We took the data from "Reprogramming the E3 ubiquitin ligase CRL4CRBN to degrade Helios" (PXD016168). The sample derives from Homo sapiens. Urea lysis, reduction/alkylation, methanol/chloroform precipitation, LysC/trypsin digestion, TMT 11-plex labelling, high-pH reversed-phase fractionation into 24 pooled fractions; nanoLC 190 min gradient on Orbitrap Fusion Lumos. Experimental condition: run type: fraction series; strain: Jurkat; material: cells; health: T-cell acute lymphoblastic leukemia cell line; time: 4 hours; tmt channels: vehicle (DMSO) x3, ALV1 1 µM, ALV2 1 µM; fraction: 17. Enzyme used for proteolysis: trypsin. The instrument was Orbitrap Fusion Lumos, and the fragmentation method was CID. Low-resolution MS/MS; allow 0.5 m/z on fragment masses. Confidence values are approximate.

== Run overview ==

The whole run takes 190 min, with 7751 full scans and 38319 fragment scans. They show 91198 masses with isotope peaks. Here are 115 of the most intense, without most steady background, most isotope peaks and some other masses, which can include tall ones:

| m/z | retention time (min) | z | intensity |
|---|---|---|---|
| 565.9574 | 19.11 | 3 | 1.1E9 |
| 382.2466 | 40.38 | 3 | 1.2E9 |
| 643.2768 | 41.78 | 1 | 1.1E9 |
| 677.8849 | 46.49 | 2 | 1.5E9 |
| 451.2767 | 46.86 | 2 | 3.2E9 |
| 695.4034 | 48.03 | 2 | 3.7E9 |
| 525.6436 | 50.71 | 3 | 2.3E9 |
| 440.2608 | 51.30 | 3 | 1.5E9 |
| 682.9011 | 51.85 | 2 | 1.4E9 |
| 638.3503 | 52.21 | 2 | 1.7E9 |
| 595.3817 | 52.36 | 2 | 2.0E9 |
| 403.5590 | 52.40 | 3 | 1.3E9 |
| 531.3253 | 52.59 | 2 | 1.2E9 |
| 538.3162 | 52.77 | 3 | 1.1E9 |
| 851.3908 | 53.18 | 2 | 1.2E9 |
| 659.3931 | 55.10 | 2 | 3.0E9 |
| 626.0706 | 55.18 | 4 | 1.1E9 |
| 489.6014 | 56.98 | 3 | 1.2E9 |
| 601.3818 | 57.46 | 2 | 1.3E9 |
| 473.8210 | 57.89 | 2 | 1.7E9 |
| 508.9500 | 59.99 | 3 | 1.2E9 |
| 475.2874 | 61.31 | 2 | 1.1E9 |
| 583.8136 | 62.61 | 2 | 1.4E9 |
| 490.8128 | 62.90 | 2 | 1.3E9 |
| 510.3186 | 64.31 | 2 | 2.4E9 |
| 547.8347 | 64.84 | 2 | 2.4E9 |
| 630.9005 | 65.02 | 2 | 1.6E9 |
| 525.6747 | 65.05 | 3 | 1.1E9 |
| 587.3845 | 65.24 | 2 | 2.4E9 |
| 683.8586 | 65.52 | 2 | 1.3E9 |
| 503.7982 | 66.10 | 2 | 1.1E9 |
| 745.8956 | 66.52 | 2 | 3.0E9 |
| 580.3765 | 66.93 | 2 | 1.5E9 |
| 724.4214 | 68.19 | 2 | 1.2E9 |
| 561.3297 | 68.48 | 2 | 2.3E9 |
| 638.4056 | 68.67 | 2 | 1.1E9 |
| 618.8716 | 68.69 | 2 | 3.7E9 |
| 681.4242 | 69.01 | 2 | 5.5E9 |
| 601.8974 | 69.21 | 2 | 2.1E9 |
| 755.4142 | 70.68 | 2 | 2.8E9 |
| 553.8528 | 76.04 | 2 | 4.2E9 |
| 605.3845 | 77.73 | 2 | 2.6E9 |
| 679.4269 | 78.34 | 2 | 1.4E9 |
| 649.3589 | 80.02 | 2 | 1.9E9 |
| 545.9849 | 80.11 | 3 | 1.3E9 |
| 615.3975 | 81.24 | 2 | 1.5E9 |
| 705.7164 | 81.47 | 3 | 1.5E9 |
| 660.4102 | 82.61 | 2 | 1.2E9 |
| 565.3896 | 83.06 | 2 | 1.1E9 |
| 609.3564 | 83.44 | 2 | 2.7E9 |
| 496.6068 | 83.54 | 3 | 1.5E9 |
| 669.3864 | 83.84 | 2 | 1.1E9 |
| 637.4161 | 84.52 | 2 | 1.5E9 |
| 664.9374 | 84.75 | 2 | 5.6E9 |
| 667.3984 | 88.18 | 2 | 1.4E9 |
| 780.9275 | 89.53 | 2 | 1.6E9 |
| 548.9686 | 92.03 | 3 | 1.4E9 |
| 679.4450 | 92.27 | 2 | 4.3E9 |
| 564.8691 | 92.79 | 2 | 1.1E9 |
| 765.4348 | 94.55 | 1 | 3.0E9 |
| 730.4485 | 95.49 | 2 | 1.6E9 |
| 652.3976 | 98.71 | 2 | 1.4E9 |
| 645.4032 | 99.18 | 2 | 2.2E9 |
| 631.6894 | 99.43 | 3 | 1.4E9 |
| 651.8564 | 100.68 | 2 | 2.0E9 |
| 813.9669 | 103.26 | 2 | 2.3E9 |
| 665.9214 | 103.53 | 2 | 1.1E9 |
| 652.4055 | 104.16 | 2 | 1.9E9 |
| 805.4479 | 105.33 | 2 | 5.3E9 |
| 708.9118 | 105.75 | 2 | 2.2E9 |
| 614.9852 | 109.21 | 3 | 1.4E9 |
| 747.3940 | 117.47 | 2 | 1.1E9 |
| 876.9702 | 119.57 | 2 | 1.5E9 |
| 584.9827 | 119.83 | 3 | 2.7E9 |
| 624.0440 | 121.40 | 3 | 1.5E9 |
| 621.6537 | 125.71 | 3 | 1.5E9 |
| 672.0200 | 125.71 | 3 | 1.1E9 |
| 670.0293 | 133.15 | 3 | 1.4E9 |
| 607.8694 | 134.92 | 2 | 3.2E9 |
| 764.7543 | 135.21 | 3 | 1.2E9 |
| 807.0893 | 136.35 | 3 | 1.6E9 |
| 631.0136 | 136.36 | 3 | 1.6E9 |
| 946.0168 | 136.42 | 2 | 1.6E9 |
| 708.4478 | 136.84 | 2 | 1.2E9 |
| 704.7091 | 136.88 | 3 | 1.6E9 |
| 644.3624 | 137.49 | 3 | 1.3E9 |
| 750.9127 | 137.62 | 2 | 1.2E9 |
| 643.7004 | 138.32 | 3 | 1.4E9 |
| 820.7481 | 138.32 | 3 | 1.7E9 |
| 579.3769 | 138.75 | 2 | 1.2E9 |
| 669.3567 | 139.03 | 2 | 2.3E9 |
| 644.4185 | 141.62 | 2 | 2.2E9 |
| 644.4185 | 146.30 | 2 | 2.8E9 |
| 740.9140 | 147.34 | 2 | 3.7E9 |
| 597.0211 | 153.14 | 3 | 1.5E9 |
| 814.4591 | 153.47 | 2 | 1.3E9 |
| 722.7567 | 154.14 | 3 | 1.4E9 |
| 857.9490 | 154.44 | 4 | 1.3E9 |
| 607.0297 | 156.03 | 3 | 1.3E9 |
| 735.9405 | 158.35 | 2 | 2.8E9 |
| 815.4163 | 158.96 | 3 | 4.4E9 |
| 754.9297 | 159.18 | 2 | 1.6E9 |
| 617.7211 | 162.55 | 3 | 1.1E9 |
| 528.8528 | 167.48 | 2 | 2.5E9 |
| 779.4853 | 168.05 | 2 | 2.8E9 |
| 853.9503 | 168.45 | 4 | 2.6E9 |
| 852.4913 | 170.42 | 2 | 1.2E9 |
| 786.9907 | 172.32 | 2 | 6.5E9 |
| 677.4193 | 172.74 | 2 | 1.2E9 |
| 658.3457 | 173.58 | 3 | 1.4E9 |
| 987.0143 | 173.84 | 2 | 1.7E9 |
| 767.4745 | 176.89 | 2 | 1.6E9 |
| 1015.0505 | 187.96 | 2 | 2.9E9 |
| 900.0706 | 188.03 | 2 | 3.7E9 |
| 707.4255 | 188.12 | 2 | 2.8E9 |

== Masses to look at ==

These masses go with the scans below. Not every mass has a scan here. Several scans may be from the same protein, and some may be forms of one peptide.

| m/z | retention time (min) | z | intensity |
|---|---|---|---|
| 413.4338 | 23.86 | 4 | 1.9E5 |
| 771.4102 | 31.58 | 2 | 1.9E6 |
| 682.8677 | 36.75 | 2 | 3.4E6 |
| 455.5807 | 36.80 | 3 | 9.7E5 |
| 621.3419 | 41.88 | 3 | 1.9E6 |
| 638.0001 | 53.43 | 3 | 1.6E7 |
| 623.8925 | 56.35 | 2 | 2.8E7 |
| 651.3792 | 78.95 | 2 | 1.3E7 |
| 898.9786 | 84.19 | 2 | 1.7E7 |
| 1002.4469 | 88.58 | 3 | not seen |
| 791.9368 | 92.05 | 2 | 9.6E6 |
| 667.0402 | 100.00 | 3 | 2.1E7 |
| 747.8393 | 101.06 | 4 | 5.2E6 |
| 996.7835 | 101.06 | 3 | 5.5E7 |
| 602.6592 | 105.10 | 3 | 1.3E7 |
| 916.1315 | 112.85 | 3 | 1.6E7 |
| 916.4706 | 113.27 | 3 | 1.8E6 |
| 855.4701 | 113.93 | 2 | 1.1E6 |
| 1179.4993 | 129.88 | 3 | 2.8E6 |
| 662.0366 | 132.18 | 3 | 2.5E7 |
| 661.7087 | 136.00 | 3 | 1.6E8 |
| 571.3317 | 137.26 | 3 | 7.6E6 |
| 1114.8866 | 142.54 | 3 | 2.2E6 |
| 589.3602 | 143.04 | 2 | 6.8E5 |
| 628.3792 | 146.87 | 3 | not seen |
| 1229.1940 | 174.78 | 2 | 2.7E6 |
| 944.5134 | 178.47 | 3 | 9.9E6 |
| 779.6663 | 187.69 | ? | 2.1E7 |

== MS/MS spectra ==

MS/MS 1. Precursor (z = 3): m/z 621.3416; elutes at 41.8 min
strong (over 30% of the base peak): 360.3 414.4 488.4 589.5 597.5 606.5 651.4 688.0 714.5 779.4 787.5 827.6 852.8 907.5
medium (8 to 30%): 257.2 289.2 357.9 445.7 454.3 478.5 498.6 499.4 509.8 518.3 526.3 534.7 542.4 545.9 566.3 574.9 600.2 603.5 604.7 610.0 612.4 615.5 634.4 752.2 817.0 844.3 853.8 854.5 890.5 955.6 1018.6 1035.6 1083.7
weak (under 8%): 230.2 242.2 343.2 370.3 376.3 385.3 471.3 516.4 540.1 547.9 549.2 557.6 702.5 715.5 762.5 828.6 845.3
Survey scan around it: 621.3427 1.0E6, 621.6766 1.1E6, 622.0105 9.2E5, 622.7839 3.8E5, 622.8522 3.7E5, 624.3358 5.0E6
Labelled peaks: 289.2 [y2], 360.3 [y3], 488.4 [y4], 651.4 [y5], 779.4 [y6], 907.5 [y7], 454.3 [y7²⁺], 1035.6 [y8], 518.3 [y8²⁺], 574.9 [y9²⁺], 516.4 [b3], 615.5 [b4], 714.5 [b5], 827.6 [b6], 955.6 [b7], 478.5 [b7²⁺], 1083.7 [b8], 542.4 [b8²⁺], 606.5 [b9²⁺], 688.0 [b10²⁺], 752.2 [b11²⁺], 787.5 [b12²⁺], 343.2 [y3-NH3], 471.3 [y4-NH3], 634.4 [y5-NH3], 762.5 [y6-NH3], 890.5 [y7-NH3], 1018.6 [y8-NH3], 597.5 [b9-H2O²⁺ or b4-H2O], 715.5 [b5 M+1], 828.6 [b6 M+1]
Best candidate: [+229.1629]-QASVVIQQQYQANR
Confidence: near certain, 99%
Source protein: Abnormal spindle-like microcephaly-associated protein (ASPM, Q8IZT6)

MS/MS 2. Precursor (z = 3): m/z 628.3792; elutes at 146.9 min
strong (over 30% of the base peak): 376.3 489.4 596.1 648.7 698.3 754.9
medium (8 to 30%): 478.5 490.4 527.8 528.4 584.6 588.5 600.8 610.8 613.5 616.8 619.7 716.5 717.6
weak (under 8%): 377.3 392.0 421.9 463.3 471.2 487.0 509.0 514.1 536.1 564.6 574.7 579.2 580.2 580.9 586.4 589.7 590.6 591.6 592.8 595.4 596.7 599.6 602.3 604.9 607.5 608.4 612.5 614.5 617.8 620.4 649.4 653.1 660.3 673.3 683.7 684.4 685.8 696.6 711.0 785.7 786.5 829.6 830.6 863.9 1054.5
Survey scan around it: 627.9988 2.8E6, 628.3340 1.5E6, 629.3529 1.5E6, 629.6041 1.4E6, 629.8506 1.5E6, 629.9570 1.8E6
Labelled peaks: 376.3 [y1], 489.4 [y2], 588.5 [y3], 716.5 [y4], 829.6 [y5], 478.5 [b6²⁺], 1054.5 [b7], 527.8 [b7²⁺], 584.6 [b8²⁺], 648.7 [b9²⁺], 698.3 [b10²⁺], 754.9 [b11²⁺], 619.7 [y9-H2O²⁺], 490.4 [y2 M+1]
Best candidate: [+229.1629]-M[+15.9949]HNVDIVLQVLK[+229.1629]
Confidence: near certain, 99%
Source protein: Abnormal spindle-like microcephaly-associated protein (ASPM, Q8IZT6)

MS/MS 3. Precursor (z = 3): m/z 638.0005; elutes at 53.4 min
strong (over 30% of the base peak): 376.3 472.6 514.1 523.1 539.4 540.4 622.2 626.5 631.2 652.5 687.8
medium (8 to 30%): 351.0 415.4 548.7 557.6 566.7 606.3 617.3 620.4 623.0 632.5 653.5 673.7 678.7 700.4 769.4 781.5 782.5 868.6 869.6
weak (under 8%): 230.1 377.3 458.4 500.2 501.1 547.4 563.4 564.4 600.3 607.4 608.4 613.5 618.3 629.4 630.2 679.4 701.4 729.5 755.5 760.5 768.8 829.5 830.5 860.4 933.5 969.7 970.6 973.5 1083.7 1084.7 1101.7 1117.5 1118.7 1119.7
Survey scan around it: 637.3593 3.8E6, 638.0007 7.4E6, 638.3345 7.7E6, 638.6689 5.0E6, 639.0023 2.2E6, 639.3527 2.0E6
Labelled peaks: 376.3 [y1], 539.4 [y2], 652.5 [y3], 781.5 [y4], 868.6 [y5], 969.7 [y6], 1083.7 [y7], 563.4 [b3], 700.4 [b4], 351.0 [b4²⁺], 829.5 [b5], 415.4 [b5²⁺], 472.6 [b6²⁺], 523.1 [b7²⁺], 566.7 [b8²⁺], 631.2 [b9²⁺], 687.8 [b10²⁺], 377.3 [y1 M+1], 540.4 [y2 M+1]
Best candidate: [+229.1629]-AFDHENTSELYK[+229.1629]
Confidence: near certain, 99%
Source protein: Abnormal spindle-like microcephaly-associated protein (ASPM, Q8IZT6)

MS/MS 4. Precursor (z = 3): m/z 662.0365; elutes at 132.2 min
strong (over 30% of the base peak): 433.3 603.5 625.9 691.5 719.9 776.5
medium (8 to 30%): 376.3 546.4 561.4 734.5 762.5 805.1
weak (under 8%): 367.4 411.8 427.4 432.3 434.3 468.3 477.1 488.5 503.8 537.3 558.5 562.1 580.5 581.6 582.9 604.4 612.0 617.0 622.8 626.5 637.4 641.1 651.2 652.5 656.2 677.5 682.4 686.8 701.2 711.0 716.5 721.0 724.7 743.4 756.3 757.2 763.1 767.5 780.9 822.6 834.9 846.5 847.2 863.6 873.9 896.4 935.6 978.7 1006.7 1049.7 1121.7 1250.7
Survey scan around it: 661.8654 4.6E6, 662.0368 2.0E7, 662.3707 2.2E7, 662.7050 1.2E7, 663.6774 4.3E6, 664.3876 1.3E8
Labelled peaks: 376.3 [y1], 433.3 [y2], 546.4 [y3], 603.5 [y4], 734.5 [y5], 863.6 [y6], 432.3 [y6²⁺], 978.7 [y7], 1049.7 [y8], 724.7 [y12²⁺], 367.4 [b1], 537.3 [b3], 652.5 [b4], 822.6 [b6], 411.8 [b6²⁺], 935.6 [b7], 468.3 [b7²⁺], 1006.7 [b8], 503.8 [b8²⁺], 1121.7 [b9], 561.4 [b9²⁺], 1250.7 [b10], 625.9 [b10²⁺], 719.9 [b12²⁺], 776.5 [b13²⁺], 805.1 [b14²⁺], 716.5 [y5-H2O], 691.5 [b11²⁺ or b5-H2O], 434.3 [y2 M+1], 604.4 [y4 M+1]
Best candidate: [+229.1629]-HGLN[+0.9840]GILADEMGLGK[+229.1629]
Confidence: very likely, 95%
Source protein: SWI/SNF-related matrix-associated actin-dependent regulator of chromatin subfamily A containing DEAD/H box 1 (SMARCAD1, Q9H4L7)

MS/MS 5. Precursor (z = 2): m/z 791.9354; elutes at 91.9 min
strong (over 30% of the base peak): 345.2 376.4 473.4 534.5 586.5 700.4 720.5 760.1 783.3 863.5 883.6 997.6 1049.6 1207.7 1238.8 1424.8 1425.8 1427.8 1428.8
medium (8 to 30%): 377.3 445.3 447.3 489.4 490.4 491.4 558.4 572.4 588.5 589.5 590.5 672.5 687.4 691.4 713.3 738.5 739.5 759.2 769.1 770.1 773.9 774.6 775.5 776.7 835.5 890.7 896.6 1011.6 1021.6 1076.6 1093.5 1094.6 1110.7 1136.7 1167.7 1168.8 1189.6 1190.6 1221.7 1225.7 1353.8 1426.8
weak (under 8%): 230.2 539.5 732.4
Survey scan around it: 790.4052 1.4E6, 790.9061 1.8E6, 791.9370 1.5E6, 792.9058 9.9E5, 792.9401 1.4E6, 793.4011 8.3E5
Labelled peaks: 376.4 [y1], 447.3 [y2], 534.5 [y3], 720.5 [y4], 883.6 [y5], 997.6 [y6], 1110.7 [y7], 1238.8 [y8], 345.2 [b1], 473.4 [b2], 586.5 [b3], 700.4 [b4], 863.5 [b5], 1049.6 [b6], 1136.7 [b7], 1207.7 [b8], 1221.7 [y8-NH3], 1189.6 [b8-H2O], 445.3 [a2], 558.4 [a3], 672.5 [a4], 835.5 [a5], 1021.6 [a6], 783.3 [precursor-H2O²⁺], 377.3 [y1 M+1]
Best candidate: [+229.1629]-DQLNYWSAK[+229.1629]
Confidence: near certain, 99%
Source protein: [F-actin]-monooxygenase MICAL1 (MICAL1, Q8TDZ2)

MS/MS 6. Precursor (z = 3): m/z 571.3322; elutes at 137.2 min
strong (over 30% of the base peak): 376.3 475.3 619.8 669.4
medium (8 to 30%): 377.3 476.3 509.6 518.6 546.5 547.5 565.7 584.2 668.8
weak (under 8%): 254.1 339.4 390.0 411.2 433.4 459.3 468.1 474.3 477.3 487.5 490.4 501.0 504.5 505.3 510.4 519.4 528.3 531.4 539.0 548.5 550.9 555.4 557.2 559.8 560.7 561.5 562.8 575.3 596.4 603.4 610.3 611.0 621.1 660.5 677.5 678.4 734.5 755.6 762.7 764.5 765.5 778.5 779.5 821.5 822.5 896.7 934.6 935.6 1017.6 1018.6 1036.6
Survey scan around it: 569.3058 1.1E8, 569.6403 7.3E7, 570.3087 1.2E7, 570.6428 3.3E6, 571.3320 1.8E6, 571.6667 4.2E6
Labelled peaks: 376.3 [y1], 475.3 [y2], 546.5 [y3], 677.5 [y4], 339.4 [y4²⁺], 778.5 [y5], 764.5 [b6], 821.5 [b7], 934.6 [b8], 518.6 [b9²⁺], 584.2 [b10²⁺], 619.8 [b11²⁺], 668.8 [b12²⁺], 1017.6 [b9-H2O], 509.6 [b9-H2O²⁺], 565.7 [precursor-H2O³⁺], 377.3 [y1 M+1], 476.3 [y2 M+1]
Best candidate: [+229.1629]-TGATGFGLTMAVK[+229.1629]
Confidence: near certain, 99%
Source protein: Isoform 3 of Zinc finger CCCH-type antiviral protein 1 (ZC3HAV1, Q7Z2W4-3)

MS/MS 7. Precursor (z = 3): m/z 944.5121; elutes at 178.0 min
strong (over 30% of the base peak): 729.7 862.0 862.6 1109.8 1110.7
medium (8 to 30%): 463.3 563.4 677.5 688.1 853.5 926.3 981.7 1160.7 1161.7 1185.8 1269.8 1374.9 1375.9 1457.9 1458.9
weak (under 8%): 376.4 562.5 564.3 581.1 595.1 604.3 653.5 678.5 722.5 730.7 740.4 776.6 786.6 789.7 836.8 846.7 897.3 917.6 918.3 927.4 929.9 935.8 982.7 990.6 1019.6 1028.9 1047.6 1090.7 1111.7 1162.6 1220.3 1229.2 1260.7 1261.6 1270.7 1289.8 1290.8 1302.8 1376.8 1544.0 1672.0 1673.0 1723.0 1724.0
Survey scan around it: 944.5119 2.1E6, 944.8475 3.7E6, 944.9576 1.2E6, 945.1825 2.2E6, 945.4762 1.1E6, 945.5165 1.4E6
Labelled peaks: 376.4 [y1], 463.3 [y2], 562.5 [y3], 677.5 [y4], 776.6 [y5], 1160.7 [y9], 581.1 [y9²⁺], 1289.8 [y10], 1457.9 [y12], 729.7 [y12²⁺], 1723.0 [y15], 862.0 [y15²⁺], 926.3 [y16²⁺], 653.5 [b3], 740.4 [b4], 853.5 [b5], 981.7 [b6], 1109.8 [b7], 1374.9 [b10], 688.1 [b10²⁺], 1672.0 [b13], 722.5 [b4-H2O], 1019.6 [b17-H2O²⁺], 678.5 [y4 M+1], 982.7 [b6 M+1], 1110.7 [b7 M+1], 1290.8 [y10 M+1], 1375.9 [b10 M+1], 1458.9 [y12 M+1], 1724.0 [y15 M+1]
Best candidate: [+229.1629]-YFISLQQPPAPAEPESAVDVSK[+229.1629]
Confidence: near certain, 99%
Source protein: E3 ubiquitin-protein ligase RNF25 (RNF25, Q96BH1)

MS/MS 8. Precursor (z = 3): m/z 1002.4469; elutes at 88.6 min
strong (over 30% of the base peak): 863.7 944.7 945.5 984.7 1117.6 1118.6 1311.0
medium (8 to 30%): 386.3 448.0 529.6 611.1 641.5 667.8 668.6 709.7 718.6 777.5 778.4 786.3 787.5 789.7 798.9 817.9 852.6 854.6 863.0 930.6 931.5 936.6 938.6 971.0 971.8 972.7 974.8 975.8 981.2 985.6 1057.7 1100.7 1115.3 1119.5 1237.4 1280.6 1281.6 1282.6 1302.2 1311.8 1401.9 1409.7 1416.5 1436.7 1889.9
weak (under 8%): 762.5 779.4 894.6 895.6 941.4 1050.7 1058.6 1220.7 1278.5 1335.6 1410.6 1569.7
Labelled peaks: 386.3 [y3], 777.5 [y6], 1117.6 [y9], 1280.6 [y10], 1409.7 [y11], 1569.7 [y12], 974.8 [y15²⁺], 894.6 [b6], 448.0 [b6²⁺], 1057.7 [b7], 529.6 [b7²⁺], 1220.7 [b8], 611.1 [b8²⁺], 1335.6 [b9], 668.6 [b9²⁺], 1436.7 [b10], 798.9 [b11²⁺], 863.7 [b12²⁺], 944.7 [b13²⁺], 1050.7 [b15²⁺], 1115.3 [b16²⁺], 1237.4 [b18²⁺], 1311.0 [b19²⁺], 1416.5 [b21²⁺], 762.5 [b5-NH3], 854.6 [b12-H2O²⁺], 984.7 [b14-H2O²⁺], 778.4 [y6 M+1], 1058.6 [b7 M+1], 1118.6 [y9 M+1], 1410.6 [y11 M+1]
Best candidate: [+229.1629]-IVHSLDYYN[+0.9840]TC[+57.0215]EYPNEDEM[+15.9949]PNR
Confidence: very likely, 95%
Source protein: Serrate RNA effector molecule homolog (SRRT, Q9BXP5)

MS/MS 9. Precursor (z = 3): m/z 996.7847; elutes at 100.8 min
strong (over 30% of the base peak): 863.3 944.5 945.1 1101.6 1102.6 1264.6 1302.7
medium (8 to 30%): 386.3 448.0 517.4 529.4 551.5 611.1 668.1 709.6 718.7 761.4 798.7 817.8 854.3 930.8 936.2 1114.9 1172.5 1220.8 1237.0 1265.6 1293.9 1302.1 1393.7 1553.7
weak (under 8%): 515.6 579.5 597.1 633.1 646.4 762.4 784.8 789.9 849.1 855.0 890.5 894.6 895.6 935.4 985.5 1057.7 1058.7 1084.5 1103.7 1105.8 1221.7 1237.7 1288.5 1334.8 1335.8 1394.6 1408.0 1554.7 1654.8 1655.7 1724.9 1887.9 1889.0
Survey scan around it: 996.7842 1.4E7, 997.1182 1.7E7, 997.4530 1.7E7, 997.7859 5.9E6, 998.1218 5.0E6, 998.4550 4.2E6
Relative to scan 8, this peptide measures about 16.99 Da lighter. Shared peaks include that scan's b8²⁺, b9²⁺, b11²⁺, b12²⁺, b13²⁺, b16²⁺, b18²⁺ and y3. Shifted by that mass, divided by the ion's charge: scan 8's b19²⁺ to 1302.1.
Labelled peaks: 386.3 [y3], 517.4 [y4], 646.4 [y5], 761.4 [y6], 890.5 [y7], 1101.6 [y9], 1264.6 [y10], 633.1 [y10²⁺], 1393.7 [y11], 1553.7 [y12], 1654.8 [y13], 579.5 [b3], 894.6 [b6], 448.0 [b6²⁺], 1057.7 [b7], 529.4 [b7²⁺], 1220.8 [b8], 611.1 [b8²⁺], 1334.8 [b9], 668.1 [b9²⁺], 718.7 [b10²⁺], 798.7 [b11²⁺], 1724.9 [b12], 863.3 [b12²⁺], 1887.9 [b13], 944.5 [b13²⁺], 1114.9 [b16²⁺], 1237.0 [b18²⁺], 1302.1 [b19²⁺], 1084.5 [y9-NH3], 709.6 [b10-H2O²⁺], 935.4 [b13-H2O²⁺], 551.5 [a3 or y9²⁺], 854.3 [b12-H2O²⁺ or b12-NH3²⁺], 762.4 [y6 M+1], 895.6 [b6 M+1], 1058.7 [b7 M+1], 1102.6 [y9 M+1], 1221.7 [b8 M+1], 1265.6 [y10 M+1], 1335.8 [b9 M+1], 1394.6 [y11 M+1], 1554.7 [y12 M+1], 1655.7 [y13 M+1], 1889.0 [b13 M+1]
Best candidate: [+229.1629]-IVHSLDYYNTC[+57.0215]EYPNEDEMPNR
Confidence: near certain, 99%
Source protein: Serrate RNA effector molecule homolog (SRRT, Q9BXP5)

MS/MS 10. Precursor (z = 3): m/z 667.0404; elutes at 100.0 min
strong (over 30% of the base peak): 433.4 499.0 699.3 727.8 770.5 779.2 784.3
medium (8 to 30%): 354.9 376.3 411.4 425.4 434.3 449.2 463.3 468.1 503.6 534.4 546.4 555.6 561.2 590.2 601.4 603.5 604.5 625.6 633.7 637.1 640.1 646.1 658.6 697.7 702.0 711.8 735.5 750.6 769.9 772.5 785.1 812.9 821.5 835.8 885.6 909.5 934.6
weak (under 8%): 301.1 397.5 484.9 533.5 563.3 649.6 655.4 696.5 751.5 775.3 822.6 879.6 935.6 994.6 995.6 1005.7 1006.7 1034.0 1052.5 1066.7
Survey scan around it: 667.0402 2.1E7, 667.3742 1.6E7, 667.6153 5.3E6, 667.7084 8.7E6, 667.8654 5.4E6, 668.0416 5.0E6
Against scan 4, this peptide measures about 15.01 Da heavier. Recurring here: scan 4's b7²⁺, b8²⁺, b9²⁺, b10²⁺, y1, y2, y3 and y4. Moved by the same mass, divided by the ion's charge: scan 4's b12²⁺ to 727.8, b13²⁺ to 784.3.
Labelled peaks: 376.3 [y1], 433.4 [y2], 546.4 [y3], 603.5 [y4], 750.6 [y5], 879.6 [y6], 994.6 [y7], 533.5 [y8²⁺], 590.2 [y9²⁺], 354.9 [b5²⁺], 821.5 [b6], 411.4 [b6²⁺], 934.6 [b7], 468.1 [b7²⁺], 1005.7 [b8], 503.6 [b8²⁺], 561.2 [b9²⁺], 625.6 [b10²⁺], 699.3 [b11²⁺], 727.8 [b12²⁺], 784.3 [b13²⁺], 434.3 [y2 M+1], 751.5 [y5 M+1], 935.6 [b7 M+1]
Best candidate: [+229.1629]-HGLNGILADEM[+15.9949]GLGK[+229.1629]
Confidence: near certain, 99%
Source protein: SWI/SNF-related matrix-associated actin-dependent regulator of chromatin subfamily A containing DEAD/H box 1 (SMARCAD1, Q9H4L7)

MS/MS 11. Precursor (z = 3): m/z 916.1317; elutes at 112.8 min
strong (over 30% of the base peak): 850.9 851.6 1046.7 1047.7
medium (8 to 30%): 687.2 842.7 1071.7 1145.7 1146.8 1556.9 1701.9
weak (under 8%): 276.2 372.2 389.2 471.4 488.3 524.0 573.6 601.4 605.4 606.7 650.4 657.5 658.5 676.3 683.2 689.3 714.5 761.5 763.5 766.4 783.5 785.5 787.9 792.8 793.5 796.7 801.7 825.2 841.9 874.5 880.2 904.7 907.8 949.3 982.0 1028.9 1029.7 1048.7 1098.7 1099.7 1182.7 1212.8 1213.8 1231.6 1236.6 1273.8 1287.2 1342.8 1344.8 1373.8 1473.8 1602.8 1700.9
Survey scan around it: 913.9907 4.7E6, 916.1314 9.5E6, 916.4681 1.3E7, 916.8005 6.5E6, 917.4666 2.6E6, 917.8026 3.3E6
Labelled peaks: 276.2 [y2], 389.2 [y3], 605.4 [y5], 676.3 [y6], 763.5 [y7], 1046.7 [y10], 524.0 [y10²⁺], 1145.7 [y11], 573.6 [y11²⁺], 1273.8 [y12], 825.2 [y15²⁺], 471.4 [b3], 657.5 [b4], 714.5 [b5], 785.5 [b6], 1098.7 [b9], 1473.8 [b12], 1700.9 [b14], 850.9 [b14²⁺], 949.3 [b16²⁺], 1071.7 [b19²⁺], 1344.8 [a11], 1047.7 [y10 M+1], 1099.7 [b9 M+1], 1146.8 [y11 M+1]
Best candidate: [+229.1629]-AAVWGAQGQNC[+57.0215]TQVPVSSASELTR
Confidence: near certain, 99%
Source protein: Isoform 3 of Zinc finger CCCH-type antiviral protein 1 (ZC3HAV1, Q7Z2W4-3)

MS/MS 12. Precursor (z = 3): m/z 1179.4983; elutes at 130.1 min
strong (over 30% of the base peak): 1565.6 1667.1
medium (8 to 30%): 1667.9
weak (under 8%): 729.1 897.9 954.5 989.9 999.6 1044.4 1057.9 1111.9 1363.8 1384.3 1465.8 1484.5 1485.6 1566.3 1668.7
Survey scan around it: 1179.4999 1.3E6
Labelled peaks: -
Best candidate: unassigned

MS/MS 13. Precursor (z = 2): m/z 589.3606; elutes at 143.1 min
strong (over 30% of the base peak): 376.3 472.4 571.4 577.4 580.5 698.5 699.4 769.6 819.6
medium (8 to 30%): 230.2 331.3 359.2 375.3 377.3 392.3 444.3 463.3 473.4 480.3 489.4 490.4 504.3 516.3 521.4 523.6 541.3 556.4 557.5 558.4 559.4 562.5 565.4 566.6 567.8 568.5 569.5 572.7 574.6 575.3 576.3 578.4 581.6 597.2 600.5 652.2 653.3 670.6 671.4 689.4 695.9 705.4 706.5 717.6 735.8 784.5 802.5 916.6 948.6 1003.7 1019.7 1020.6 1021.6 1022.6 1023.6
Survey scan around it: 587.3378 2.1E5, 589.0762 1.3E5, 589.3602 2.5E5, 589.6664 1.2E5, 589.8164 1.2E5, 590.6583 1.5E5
Labelled peaks: 480.3 [y4], 706.5 [y6], 819.6 [y7], 359.2 [b1], 472.4 [b2], 698.5 [b4], 769.6 [b5], 916.6 [b6], 1003.7 [b7], 392.3 [y3-NH3], 463.3 [y4-NH3], 689.4 [y6-NH3], 802.5 [y7-NH3], 331.3 [a1], 444.3 [a2], 557.5 [a3], 580.5 [precursor-H2O²⁺], 473.4 [b2 M+1]
Best candidate: [+229.1629]-EILLAFSR
Confidence: near certain, 99%
Source protein: Abnormal spindle-like microcephaly-associated protein (ASPM, Q8IZT6)

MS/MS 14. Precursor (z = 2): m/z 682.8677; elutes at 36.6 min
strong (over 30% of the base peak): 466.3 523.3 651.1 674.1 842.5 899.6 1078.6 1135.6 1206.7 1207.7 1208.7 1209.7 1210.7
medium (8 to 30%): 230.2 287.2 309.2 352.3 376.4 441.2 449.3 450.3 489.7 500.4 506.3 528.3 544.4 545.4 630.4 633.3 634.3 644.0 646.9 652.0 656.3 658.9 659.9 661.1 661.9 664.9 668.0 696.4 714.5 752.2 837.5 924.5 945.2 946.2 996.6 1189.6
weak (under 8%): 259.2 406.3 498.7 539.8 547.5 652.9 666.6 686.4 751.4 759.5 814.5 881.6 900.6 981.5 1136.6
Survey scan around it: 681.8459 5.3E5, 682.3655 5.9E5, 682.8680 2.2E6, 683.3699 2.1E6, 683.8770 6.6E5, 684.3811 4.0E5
Labelled peaks: 466.3 [y4], 523.3 [y5], 837.5 [y7], 924.5 [y8], 981.5 [y9], 1078.6 [y10], 539.8 [y10²⁺], 287.2 [b1], 441.2 [b3], 528.3 [b4], 714.5 [b5], 842.5 [b6], 899.6 [b7], 996.6 [b8], 352.3 [y3-NH3], 449.3 [y4-NH3], 506.3 [y5-NH3], 696.4 [b5-H2O], 881.6 [b7-H2O], 259.2 [a1], 500.4 [a4], 686.4 [a5], 814.5 [a6], 674.1 [precursor-H2O²⁺], 900.6 [b7 M+1]
Best candidate: [+229.1629]-GPGSWQGPPPR
Confidence: near certain, 99%
Source protein: E3 ubiquitin-protein ligase RNF25 (RNF25, Q96BH1)

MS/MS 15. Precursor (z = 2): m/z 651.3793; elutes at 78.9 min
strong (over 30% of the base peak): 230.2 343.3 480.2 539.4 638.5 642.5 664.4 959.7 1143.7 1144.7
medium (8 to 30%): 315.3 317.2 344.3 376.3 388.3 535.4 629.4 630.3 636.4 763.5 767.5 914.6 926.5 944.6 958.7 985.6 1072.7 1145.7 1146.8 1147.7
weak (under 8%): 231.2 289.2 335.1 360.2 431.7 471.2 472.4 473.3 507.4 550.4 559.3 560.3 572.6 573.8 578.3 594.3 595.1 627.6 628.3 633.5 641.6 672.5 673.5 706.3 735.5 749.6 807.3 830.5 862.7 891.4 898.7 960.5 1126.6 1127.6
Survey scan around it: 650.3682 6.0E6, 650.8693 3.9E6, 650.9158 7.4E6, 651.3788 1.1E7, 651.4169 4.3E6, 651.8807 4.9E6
Labelled peaks: 376.3 [y1], 539.4 [y2], 638.5 [y3], 767.5 [y4], 914.6 [y5], 985.6 [y6], 317.2 [b1], 388.3 [b2], 535.4 [b3], 664.4 [b4], 763.5 [b5], 926.5 [b6], 749.6 [y4-H2O], 289.2 [a1], 360.2 [a2], 507.4 [a3], 636.4 [a4], 735.5 [a5], 642.5 [precursor-H2O²⁺]
Best candidate: [+229.1629]-SAFEVYK[+229.1629]
Confidence: near certain, 99%
Source protein: Inhibitor of Bruton tyrosine kinase (IBTK, Q9P2D0)

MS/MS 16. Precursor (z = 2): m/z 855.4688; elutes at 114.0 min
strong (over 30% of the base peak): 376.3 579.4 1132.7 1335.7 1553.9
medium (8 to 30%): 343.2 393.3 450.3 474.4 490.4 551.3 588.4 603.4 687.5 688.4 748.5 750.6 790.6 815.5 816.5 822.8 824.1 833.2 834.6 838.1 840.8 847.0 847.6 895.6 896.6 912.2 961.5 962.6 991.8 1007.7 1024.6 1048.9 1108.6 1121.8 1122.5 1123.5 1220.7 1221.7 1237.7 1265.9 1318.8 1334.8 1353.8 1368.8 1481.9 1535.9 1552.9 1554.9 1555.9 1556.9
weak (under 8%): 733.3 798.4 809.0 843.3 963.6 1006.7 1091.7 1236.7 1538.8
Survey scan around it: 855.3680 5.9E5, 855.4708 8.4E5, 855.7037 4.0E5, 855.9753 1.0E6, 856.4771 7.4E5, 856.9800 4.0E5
Labelled peaks: 376.3 [y1], 748.5 [y4], 895.6 [y5], 1122.5 [y7], 1236.7 [y8], 343.2 [b1], 474.4 [b2], 588.4 [b3], 687.5 [b4], 815.5 [b5], 1334.8 [b9], 603.4 [y3-NH3], 1006.7 [y6-NH3], 798.4 [b5-NH3], 1123.5 [y7 M+1]
Best candidate: [+229.1629]-LMNVQFQEDK[+229.1629]
Confidence: near certain, 99%
Source protein: Centriolar and ciliogenesis-associated protein HYLS1 (HYLS1, Q96M11)

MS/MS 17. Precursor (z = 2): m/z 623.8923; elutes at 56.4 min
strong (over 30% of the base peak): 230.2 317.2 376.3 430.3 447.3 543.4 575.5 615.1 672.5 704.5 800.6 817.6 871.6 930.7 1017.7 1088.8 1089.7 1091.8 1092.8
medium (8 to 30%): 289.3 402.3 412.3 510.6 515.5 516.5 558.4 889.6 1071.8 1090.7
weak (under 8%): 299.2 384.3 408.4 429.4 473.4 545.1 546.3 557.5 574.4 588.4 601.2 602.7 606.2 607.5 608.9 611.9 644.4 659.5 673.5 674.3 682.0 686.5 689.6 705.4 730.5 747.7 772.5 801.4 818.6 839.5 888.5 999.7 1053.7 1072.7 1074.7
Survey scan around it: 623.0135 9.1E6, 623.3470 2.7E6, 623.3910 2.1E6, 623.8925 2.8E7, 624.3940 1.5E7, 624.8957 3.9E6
Labelled peaks: 376.3 [y1], 447.3 [y2], 575.5 [y3], 704.5 [y4], 817.6 [y5], 930.7 [y6], 317.2 [b1], 430.3 [b2], 543.4 [b3], 672.5 [b4], 800.6 [b5], 871.6 [b6], 429.4 [y2-H2O], 557.5 [y3-H2O], 558.4 [y3-NH3], 686.5 [y4-H2O], 412.3 [b2-H2O], 289.3 [a1], 402.3 [a2], 515.5 [a3], 772.5 [a5], 615.1 [precursor-H2O²⁺], 673.5 [b4 M+1], 705.4 [y4 M+1], 801.4 [b5 M+1], 818.6 [y5 M+1]
Best candidate: [+229.1629]-SILEQAK[+229.1629]
Confidence: near certain, 99%
Source protein: Homeobox protein cut-like 1 (CUX1, P39880) (or a close relative)

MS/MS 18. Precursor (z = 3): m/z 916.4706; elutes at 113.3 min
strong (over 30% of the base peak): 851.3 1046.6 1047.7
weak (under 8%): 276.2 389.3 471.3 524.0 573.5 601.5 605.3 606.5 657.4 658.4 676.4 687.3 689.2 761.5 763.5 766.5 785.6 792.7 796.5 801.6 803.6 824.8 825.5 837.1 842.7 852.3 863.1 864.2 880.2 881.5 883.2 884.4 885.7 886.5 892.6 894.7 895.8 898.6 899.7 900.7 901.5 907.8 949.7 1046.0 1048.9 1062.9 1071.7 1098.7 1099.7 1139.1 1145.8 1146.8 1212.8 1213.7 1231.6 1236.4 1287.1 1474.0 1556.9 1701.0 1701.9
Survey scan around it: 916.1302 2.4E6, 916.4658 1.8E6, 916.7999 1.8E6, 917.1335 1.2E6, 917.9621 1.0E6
Labelled peaks: 763.5 [y7], 1046.6 [y10], 524.0 [y10²⁺], 1145.8 [y11], 573.5 [y11²⁺], 471.3 [b3], 657.4 [b4], 785.6 [b6], 1098.7 [b9], 1212.8 [b10], 801.6 [b13²⁺], 1701.0 [b14], 851.3 [b14²⁺], 1071.7 [b19²⁺], 1236.4 [b22²⁺], 880.2 [y16-H2O²⁺], 792.7 [b13-H2O²⁺], 658.4 [b4 M+1], 1047.7 [y10 M+1], 1099.7 [b9 M+1], 1146.8 [y11 M+1], 1213.7 [b10 M+1]
Best candidate: [+229.1629]-AAVWGAQGQNC[+57.0215]TQVPVSSASELTR via the M+1 peak
Confidence: toss-up, 50%
Competing matches: [+229.1629]-AAVWGAQGQN[+0.9840]C[+57.0215]TQVPVSSASELTR [long shot, 20%]; [+229.1629]-AAVWGAQGQNC[+57.0215]TQ[+0.9840]VPVSSASELTR [long shot, 5%]; [+229.1629]-AAVWGAQGQ[+0.9840]NC[+57.0215]TQVPVSSASELTR [long shot, 5%]; none of these [long shot, 20%]
Source protein: Isoform 3 of Zinc finger CCCH-type antiviral protein 1 (ZC3HAV1, Q7Z2W4-3)

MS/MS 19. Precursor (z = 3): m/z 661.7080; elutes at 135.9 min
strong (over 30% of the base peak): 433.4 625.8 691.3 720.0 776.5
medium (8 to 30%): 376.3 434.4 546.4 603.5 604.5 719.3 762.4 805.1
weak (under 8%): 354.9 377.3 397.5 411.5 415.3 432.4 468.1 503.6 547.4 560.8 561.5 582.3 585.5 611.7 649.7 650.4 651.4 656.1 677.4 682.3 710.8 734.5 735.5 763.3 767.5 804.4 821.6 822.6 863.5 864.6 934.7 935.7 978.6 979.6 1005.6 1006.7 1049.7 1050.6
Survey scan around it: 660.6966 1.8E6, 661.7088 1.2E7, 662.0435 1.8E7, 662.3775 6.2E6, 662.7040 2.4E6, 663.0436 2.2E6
Against scan 4, this peptide measures about 0.99 Da lighter. Recurring here: scan 4's y1, y2, y3, y4, y5, y6, y6²⁺ and y7.
Labelled peaks: 376.3 [y1], 433.4 [y2], 546.4 [y3], 603.5 [y4], 734.5 [y5], 863.5 [y6], 432.4 [y6²⁺], 978.6 [y7], 821.6 [b6], 411.5 [b6²⁺], 934.7 [b7], 503.6 [b8²⁺], 560.8 [b9²⁺], 625.8 [b10²⁺], 691.3 [b11²⁺], 719.3 [b12²⁺], 377.3 [y1 M+1], 434.4 [y2 M+1], 547.4 [y3 M+1], 604.5 [y4 M+1], 864.6 [y6 M+1]
Best candidate: [+229.1629]-HGLNGILADEMGLGK[+229.1629]
Confidence: near certain, 99%
Source protein: SWI/SNF-related matrix-associated actin-dependent regulator of chromatin subfamily A containing DEAD/H box 1 (SMARCAD1, Q9H4L7)

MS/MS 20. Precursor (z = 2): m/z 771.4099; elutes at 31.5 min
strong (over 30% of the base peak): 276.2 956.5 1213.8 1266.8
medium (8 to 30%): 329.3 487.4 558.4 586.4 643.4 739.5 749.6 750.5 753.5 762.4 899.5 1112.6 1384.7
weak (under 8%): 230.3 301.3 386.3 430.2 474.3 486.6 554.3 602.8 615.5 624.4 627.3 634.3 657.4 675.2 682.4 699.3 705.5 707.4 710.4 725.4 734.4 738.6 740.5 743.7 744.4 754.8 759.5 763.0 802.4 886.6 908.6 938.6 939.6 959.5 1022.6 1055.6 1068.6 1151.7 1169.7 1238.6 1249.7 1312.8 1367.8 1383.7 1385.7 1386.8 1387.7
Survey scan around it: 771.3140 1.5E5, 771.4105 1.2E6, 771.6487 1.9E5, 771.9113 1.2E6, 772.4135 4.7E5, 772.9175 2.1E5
Labelled peaks: 276.2 [y2], 634.3 [y5], 705.5 [y6], 802.4 [y7], 899.5 [y8], 956.5 [y9], 1055.6 [y10], 1112.6 [y11], 1213.8 [y12], 329.3 [b1], 430.2 [b2], 487.4 [b3], 586.4 [b4], 643.4 [b5], 740.5 [b6], 908.6 [b8], 1022.6 [b9], 1151.7 [b10], 1266.8 [b11], 1367.8 [b12], 1249.7 [b11-NH3], 301.3 [a1], 558.4 [a4], 615.5 [a5], 762.4 [precursor-H2O²⁺]
Best candidate: [+229.1629]-VTGVGPPANEDTR
Confidence: near certain, 99%
Source protein: snRNA-activating protein complex subunit 4 (SNAPC4, Q5SXM2)

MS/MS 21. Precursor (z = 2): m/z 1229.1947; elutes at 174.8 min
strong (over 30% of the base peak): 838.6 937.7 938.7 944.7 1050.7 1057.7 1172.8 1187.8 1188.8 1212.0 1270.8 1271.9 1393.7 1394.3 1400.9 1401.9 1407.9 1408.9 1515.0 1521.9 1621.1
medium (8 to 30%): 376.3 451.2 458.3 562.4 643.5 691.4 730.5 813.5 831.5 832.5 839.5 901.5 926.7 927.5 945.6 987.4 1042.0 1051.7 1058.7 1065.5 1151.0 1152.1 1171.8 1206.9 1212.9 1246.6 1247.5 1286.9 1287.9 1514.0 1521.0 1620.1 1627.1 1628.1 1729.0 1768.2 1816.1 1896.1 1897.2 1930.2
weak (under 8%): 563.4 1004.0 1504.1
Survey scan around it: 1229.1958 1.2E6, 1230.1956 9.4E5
Labelled peaks: 376.3 [y1], 562.4 [y3], 691.4 [y4], 838.6 [y5], 937.7 [y6], 1050.7 [y7], 1187.8 [y8], 1286.9 [y9], 1400.9 [y10], 1514.0 [y11], 1627.1 [y12], 458.3 [b2], 643.5 [b4], 730.5 [b5], 831.5 [b6], 944.7 [b7], 1057.7 [b8], 1171.8 [b9], 1270.8 [b10], 1407.9 [b11], 1521.0 [b12], 1620.1 [b13], 1896.1 [b15], 1042.0 [b17²⁺], 813.5 [b6-H2O], 926.7 [b7-H2O], 1504.1 [b12-NH3], 563.4 [y3 M+1], 839.5 [y5 M+1], 938.7 [y6 M+1], 945.6 [b7 M+1], 1051.7 [y7 M+1], 1058.7 [b8 M+1], 1188.8 [y8 M+1], 1287.9 [y9 M+1]
Best candidate: [+229.1629]-VEANSTLLNVHIVFEGEK[+229.1629]
Confidence: near certain, 99%
Source protein: Cysteine and histidine-rich domain-containing protein 1 (CHORDC1, Q9UHD1)

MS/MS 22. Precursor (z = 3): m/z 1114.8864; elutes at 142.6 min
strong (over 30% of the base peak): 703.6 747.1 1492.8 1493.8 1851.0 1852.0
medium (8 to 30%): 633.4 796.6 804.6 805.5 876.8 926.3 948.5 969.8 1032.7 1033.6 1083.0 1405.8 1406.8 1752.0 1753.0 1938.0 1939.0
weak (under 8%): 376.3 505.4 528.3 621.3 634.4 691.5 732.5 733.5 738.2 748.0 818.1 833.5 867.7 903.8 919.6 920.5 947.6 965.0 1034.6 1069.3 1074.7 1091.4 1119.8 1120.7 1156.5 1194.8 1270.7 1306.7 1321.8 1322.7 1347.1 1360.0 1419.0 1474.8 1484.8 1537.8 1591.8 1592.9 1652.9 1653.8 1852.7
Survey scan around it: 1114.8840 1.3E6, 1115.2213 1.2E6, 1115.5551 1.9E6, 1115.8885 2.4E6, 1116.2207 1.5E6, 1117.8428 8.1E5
Labelled peaks: 376.3 [y1], 505.4 [y2], 633.4 [y3], 732.5 [y4], 833.5 [y5], 947.6 [y6], 1194.8 [y8], 1405.8 [y10], 703.6 [y10²⁺], 1492.8 [y11], 747.1 [y11²⁺], 1591.8 [y12], 796.6 [y12²⁺], 903.8 [y14²⁺], 1069.3 [y17²⁺], 528.3 [b3], 691.5 [b4], 804.6 [b5], 919.6 [b6], 1032.7 [b7], 1119.8 [b8], 1321.8 [b10], 1537.8 [b12], 1652.9 [b13], 1752.0 [b14], 876.8 [b14²⁺], 1851.0 [b15], 926.3 [b15²⁺], 1938.0 [b16], 969.8 [b16²⁺], 1474.8 [y11-H2O], 818.1 [b13-H2O²⁺], 867.7 [b14-H2O²⁺], 634.4 [y3 M+1], 733.5 [y4 M+1], 805.5 [b5 M+1], 1033.6 [b7 M+1], 1120.7 [b8 M+1], 1322.7 [b10 M+1], 1406.8 [y10 M+1], 1493.8 [y11 M+1], 1592.9 [y12 M+1], 1653.8 [b13 M+1], 1753.0 [b14 M+1], 1852.0 [b15 M+1], 1939.0 [b16 M+1]
Best candidate: [+229.1629]-GIQYIDLSSDSEDVVSPNC[+57.0215]SNTVQEK[+229.1629]
Confidence: near certain, 99%
Source protein: SWI/SNF-related matrix-associated actin-dependent regulator of chromatin subfamily A containing DEAD/H box 1 (SMARCAD1, Q9H4L7)

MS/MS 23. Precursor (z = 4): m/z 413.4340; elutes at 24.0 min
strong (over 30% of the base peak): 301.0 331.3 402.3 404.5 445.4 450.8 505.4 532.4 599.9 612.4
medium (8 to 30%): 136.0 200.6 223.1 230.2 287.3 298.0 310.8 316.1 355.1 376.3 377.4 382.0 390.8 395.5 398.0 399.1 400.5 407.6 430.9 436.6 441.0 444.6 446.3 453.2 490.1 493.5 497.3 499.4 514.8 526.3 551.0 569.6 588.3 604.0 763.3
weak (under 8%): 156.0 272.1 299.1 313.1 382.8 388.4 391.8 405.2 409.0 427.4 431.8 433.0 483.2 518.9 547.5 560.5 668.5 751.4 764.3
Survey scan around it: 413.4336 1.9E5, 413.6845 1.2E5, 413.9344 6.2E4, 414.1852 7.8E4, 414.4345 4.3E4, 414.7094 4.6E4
Labelled peaks: 156.0 [y1], 316.1 [y2], 453.2 [y3], 763.3 [y5], 450.8 [y6²⁺], 532.4 [y7²⁺], 612.4 [y8²⁺], 331.3 [b1], 588.3 [b3], 751.4 [b4], 526.3 [b6²⁺], 599.9 [b7²⁺], 668.5 [b8²⁺], 136.0 [imm(Y)], 764.3 [y5 M+1]
Best candidate: [+229.1629]-TPC[+57.0215]YHYFHC[+57.0215]H
Confidence: near certain, 99%
Source protein: E3 ubiquitin-protein ligase RNF25 (RNF25, Q96BH1)

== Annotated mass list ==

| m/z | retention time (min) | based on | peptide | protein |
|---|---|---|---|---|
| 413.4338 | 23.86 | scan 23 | [+229.1629]-TPC[+57.0215]YHYFHC[+57.0215]H | RNF25 |
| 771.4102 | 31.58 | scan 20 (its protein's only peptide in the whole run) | [+229.1629]-VTGVGPPANEDTR | SNAPC4 (rests on one peptide) |
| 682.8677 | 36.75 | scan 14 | [+229.1629]-GPGSWQGPPPR | RNF25 |
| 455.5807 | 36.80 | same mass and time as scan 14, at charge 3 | [+229.1629]-GPGSWQGPPPR | RNF25 |
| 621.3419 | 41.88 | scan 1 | [+229.1629]-QASVVIQQQYQANR | ASPM |
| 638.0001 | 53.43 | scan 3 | [+229.1629]-AFDHENTSELYK[+229.1629] | ASPM |
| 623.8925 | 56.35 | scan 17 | [+229.1629]-SILEQAK[+229.1629] | CUX1 (or a close relative) |
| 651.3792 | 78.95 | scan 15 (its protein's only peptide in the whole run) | [+229.1629]-SAFEVYK[+229.1629] | IBTK (rests on one peptide) |
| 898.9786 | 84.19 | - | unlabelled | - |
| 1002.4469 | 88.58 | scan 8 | [+229.1629]-IVHSLDYYN[+0.9840]TC[+57.0215]EYPNEDEM[+15.9949]PNR | SRRT |
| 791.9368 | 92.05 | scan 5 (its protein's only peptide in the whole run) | [+229.1629]-DQLNYWSAK[+229.1629] | MICAL1 (rests on one peptide) |
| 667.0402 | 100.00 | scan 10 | [+229.1629]-HGLNGILADEM[+15.9949]GLGK[+229.1629] | SMARCAD1 |
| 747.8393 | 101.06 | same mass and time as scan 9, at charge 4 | [+229.1629]-IVHSLDYYNTC[+57.0215]EYPNEDEMPNR | SRRT |
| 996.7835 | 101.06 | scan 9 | [+229.1629]-IVHSLDYYNTC[+57.0215]EYPNEDEMPNR | SRRT |
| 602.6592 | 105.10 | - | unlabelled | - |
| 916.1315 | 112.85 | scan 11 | [+229.1629]-AAVWGAQGQNC[+57.0215]TQVPVSSASELTR | ZC3HAV1 |
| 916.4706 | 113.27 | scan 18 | [+229.1629]-AAVWGAQGQNC[+57.0215]TQVPVSSASELTR via the M+1 peak (uncertain) | ZC3HAV1 |
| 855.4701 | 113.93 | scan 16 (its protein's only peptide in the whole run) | [+229.1629]-LMNVQFQEDK[+229.1629] | HYLS1 (rests on one peptide) |
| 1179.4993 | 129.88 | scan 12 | unlabelled | - |
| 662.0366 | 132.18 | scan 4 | [+229.1629]-HGLN[+0.9840]GILADEMGLGK[+229.1629] | SMARCAD1 |
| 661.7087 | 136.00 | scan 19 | [+229.1629]-HGLNGILADEMGLGK[+229.1629] | SMARCAD1 |
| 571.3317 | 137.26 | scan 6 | [+229.1629]-TGATGFGLTMAVK[+229.1629] | ZC3HAV1 |
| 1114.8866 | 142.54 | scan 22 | [+229.1629]-GIQYIDLSSDSEDVVSPNC[+57.0215]SNTVQEK[+229.1629] | SMARCAD1 |
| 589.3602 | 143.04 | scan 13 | [+229.1629]-EILLAFSR | ASPM |
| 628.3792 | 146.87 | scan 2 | [+229.1629]-M[+15.9949]HNVDIVLQVLK[+229.1629] | ASPM |
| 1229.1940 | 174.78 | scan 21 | [+229.1629]-VEANSTLLNVHIVFEGEK[+229.1629] | CHORDC1 |
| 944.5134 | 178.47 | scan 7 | [+229.1629]-YFISLQQPPAPAEPESAVDVSK[+229.1629] | RNF25 |
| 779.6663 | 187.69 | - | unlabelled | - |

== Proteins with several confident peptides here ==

- Scans 1, 2, 3 and 13: 4 peptides of Abnormal spindle-like microcephaly-associated protein (ASPM, Q8IZT6). These scans cover residues 924-931, 1006-1017, 1196-1207 and 2359-2372 of its 3477 residues.
- Scans 4, 10, 19 and 22: 2 peptides of SWI/SNF-related matrix-associated actin-dependent regulator of chromatin subfamily A containing DEAD/H box 1 (SMARCAD1, Q9H4L7). These scans cover residues 88-113 and 514-528 of its 1026 residues.
- Scans 6, 11 and 18: 2 peptides of Isoform 3 of Zinc finger CCCH-type antiviral protein 1 (ZC3HAV1, Q7Z2W4-3). These scans cover residues 524-536 and 582-605 of its 624 residues.
- Scans 7, 14 and 23: 3 peptides of E3 ubiquitin-protein ligase RNF25 (RNF25, Q96BH1). These scans cover residues 151-160, 261-282 and 402-412 of its 459 residues.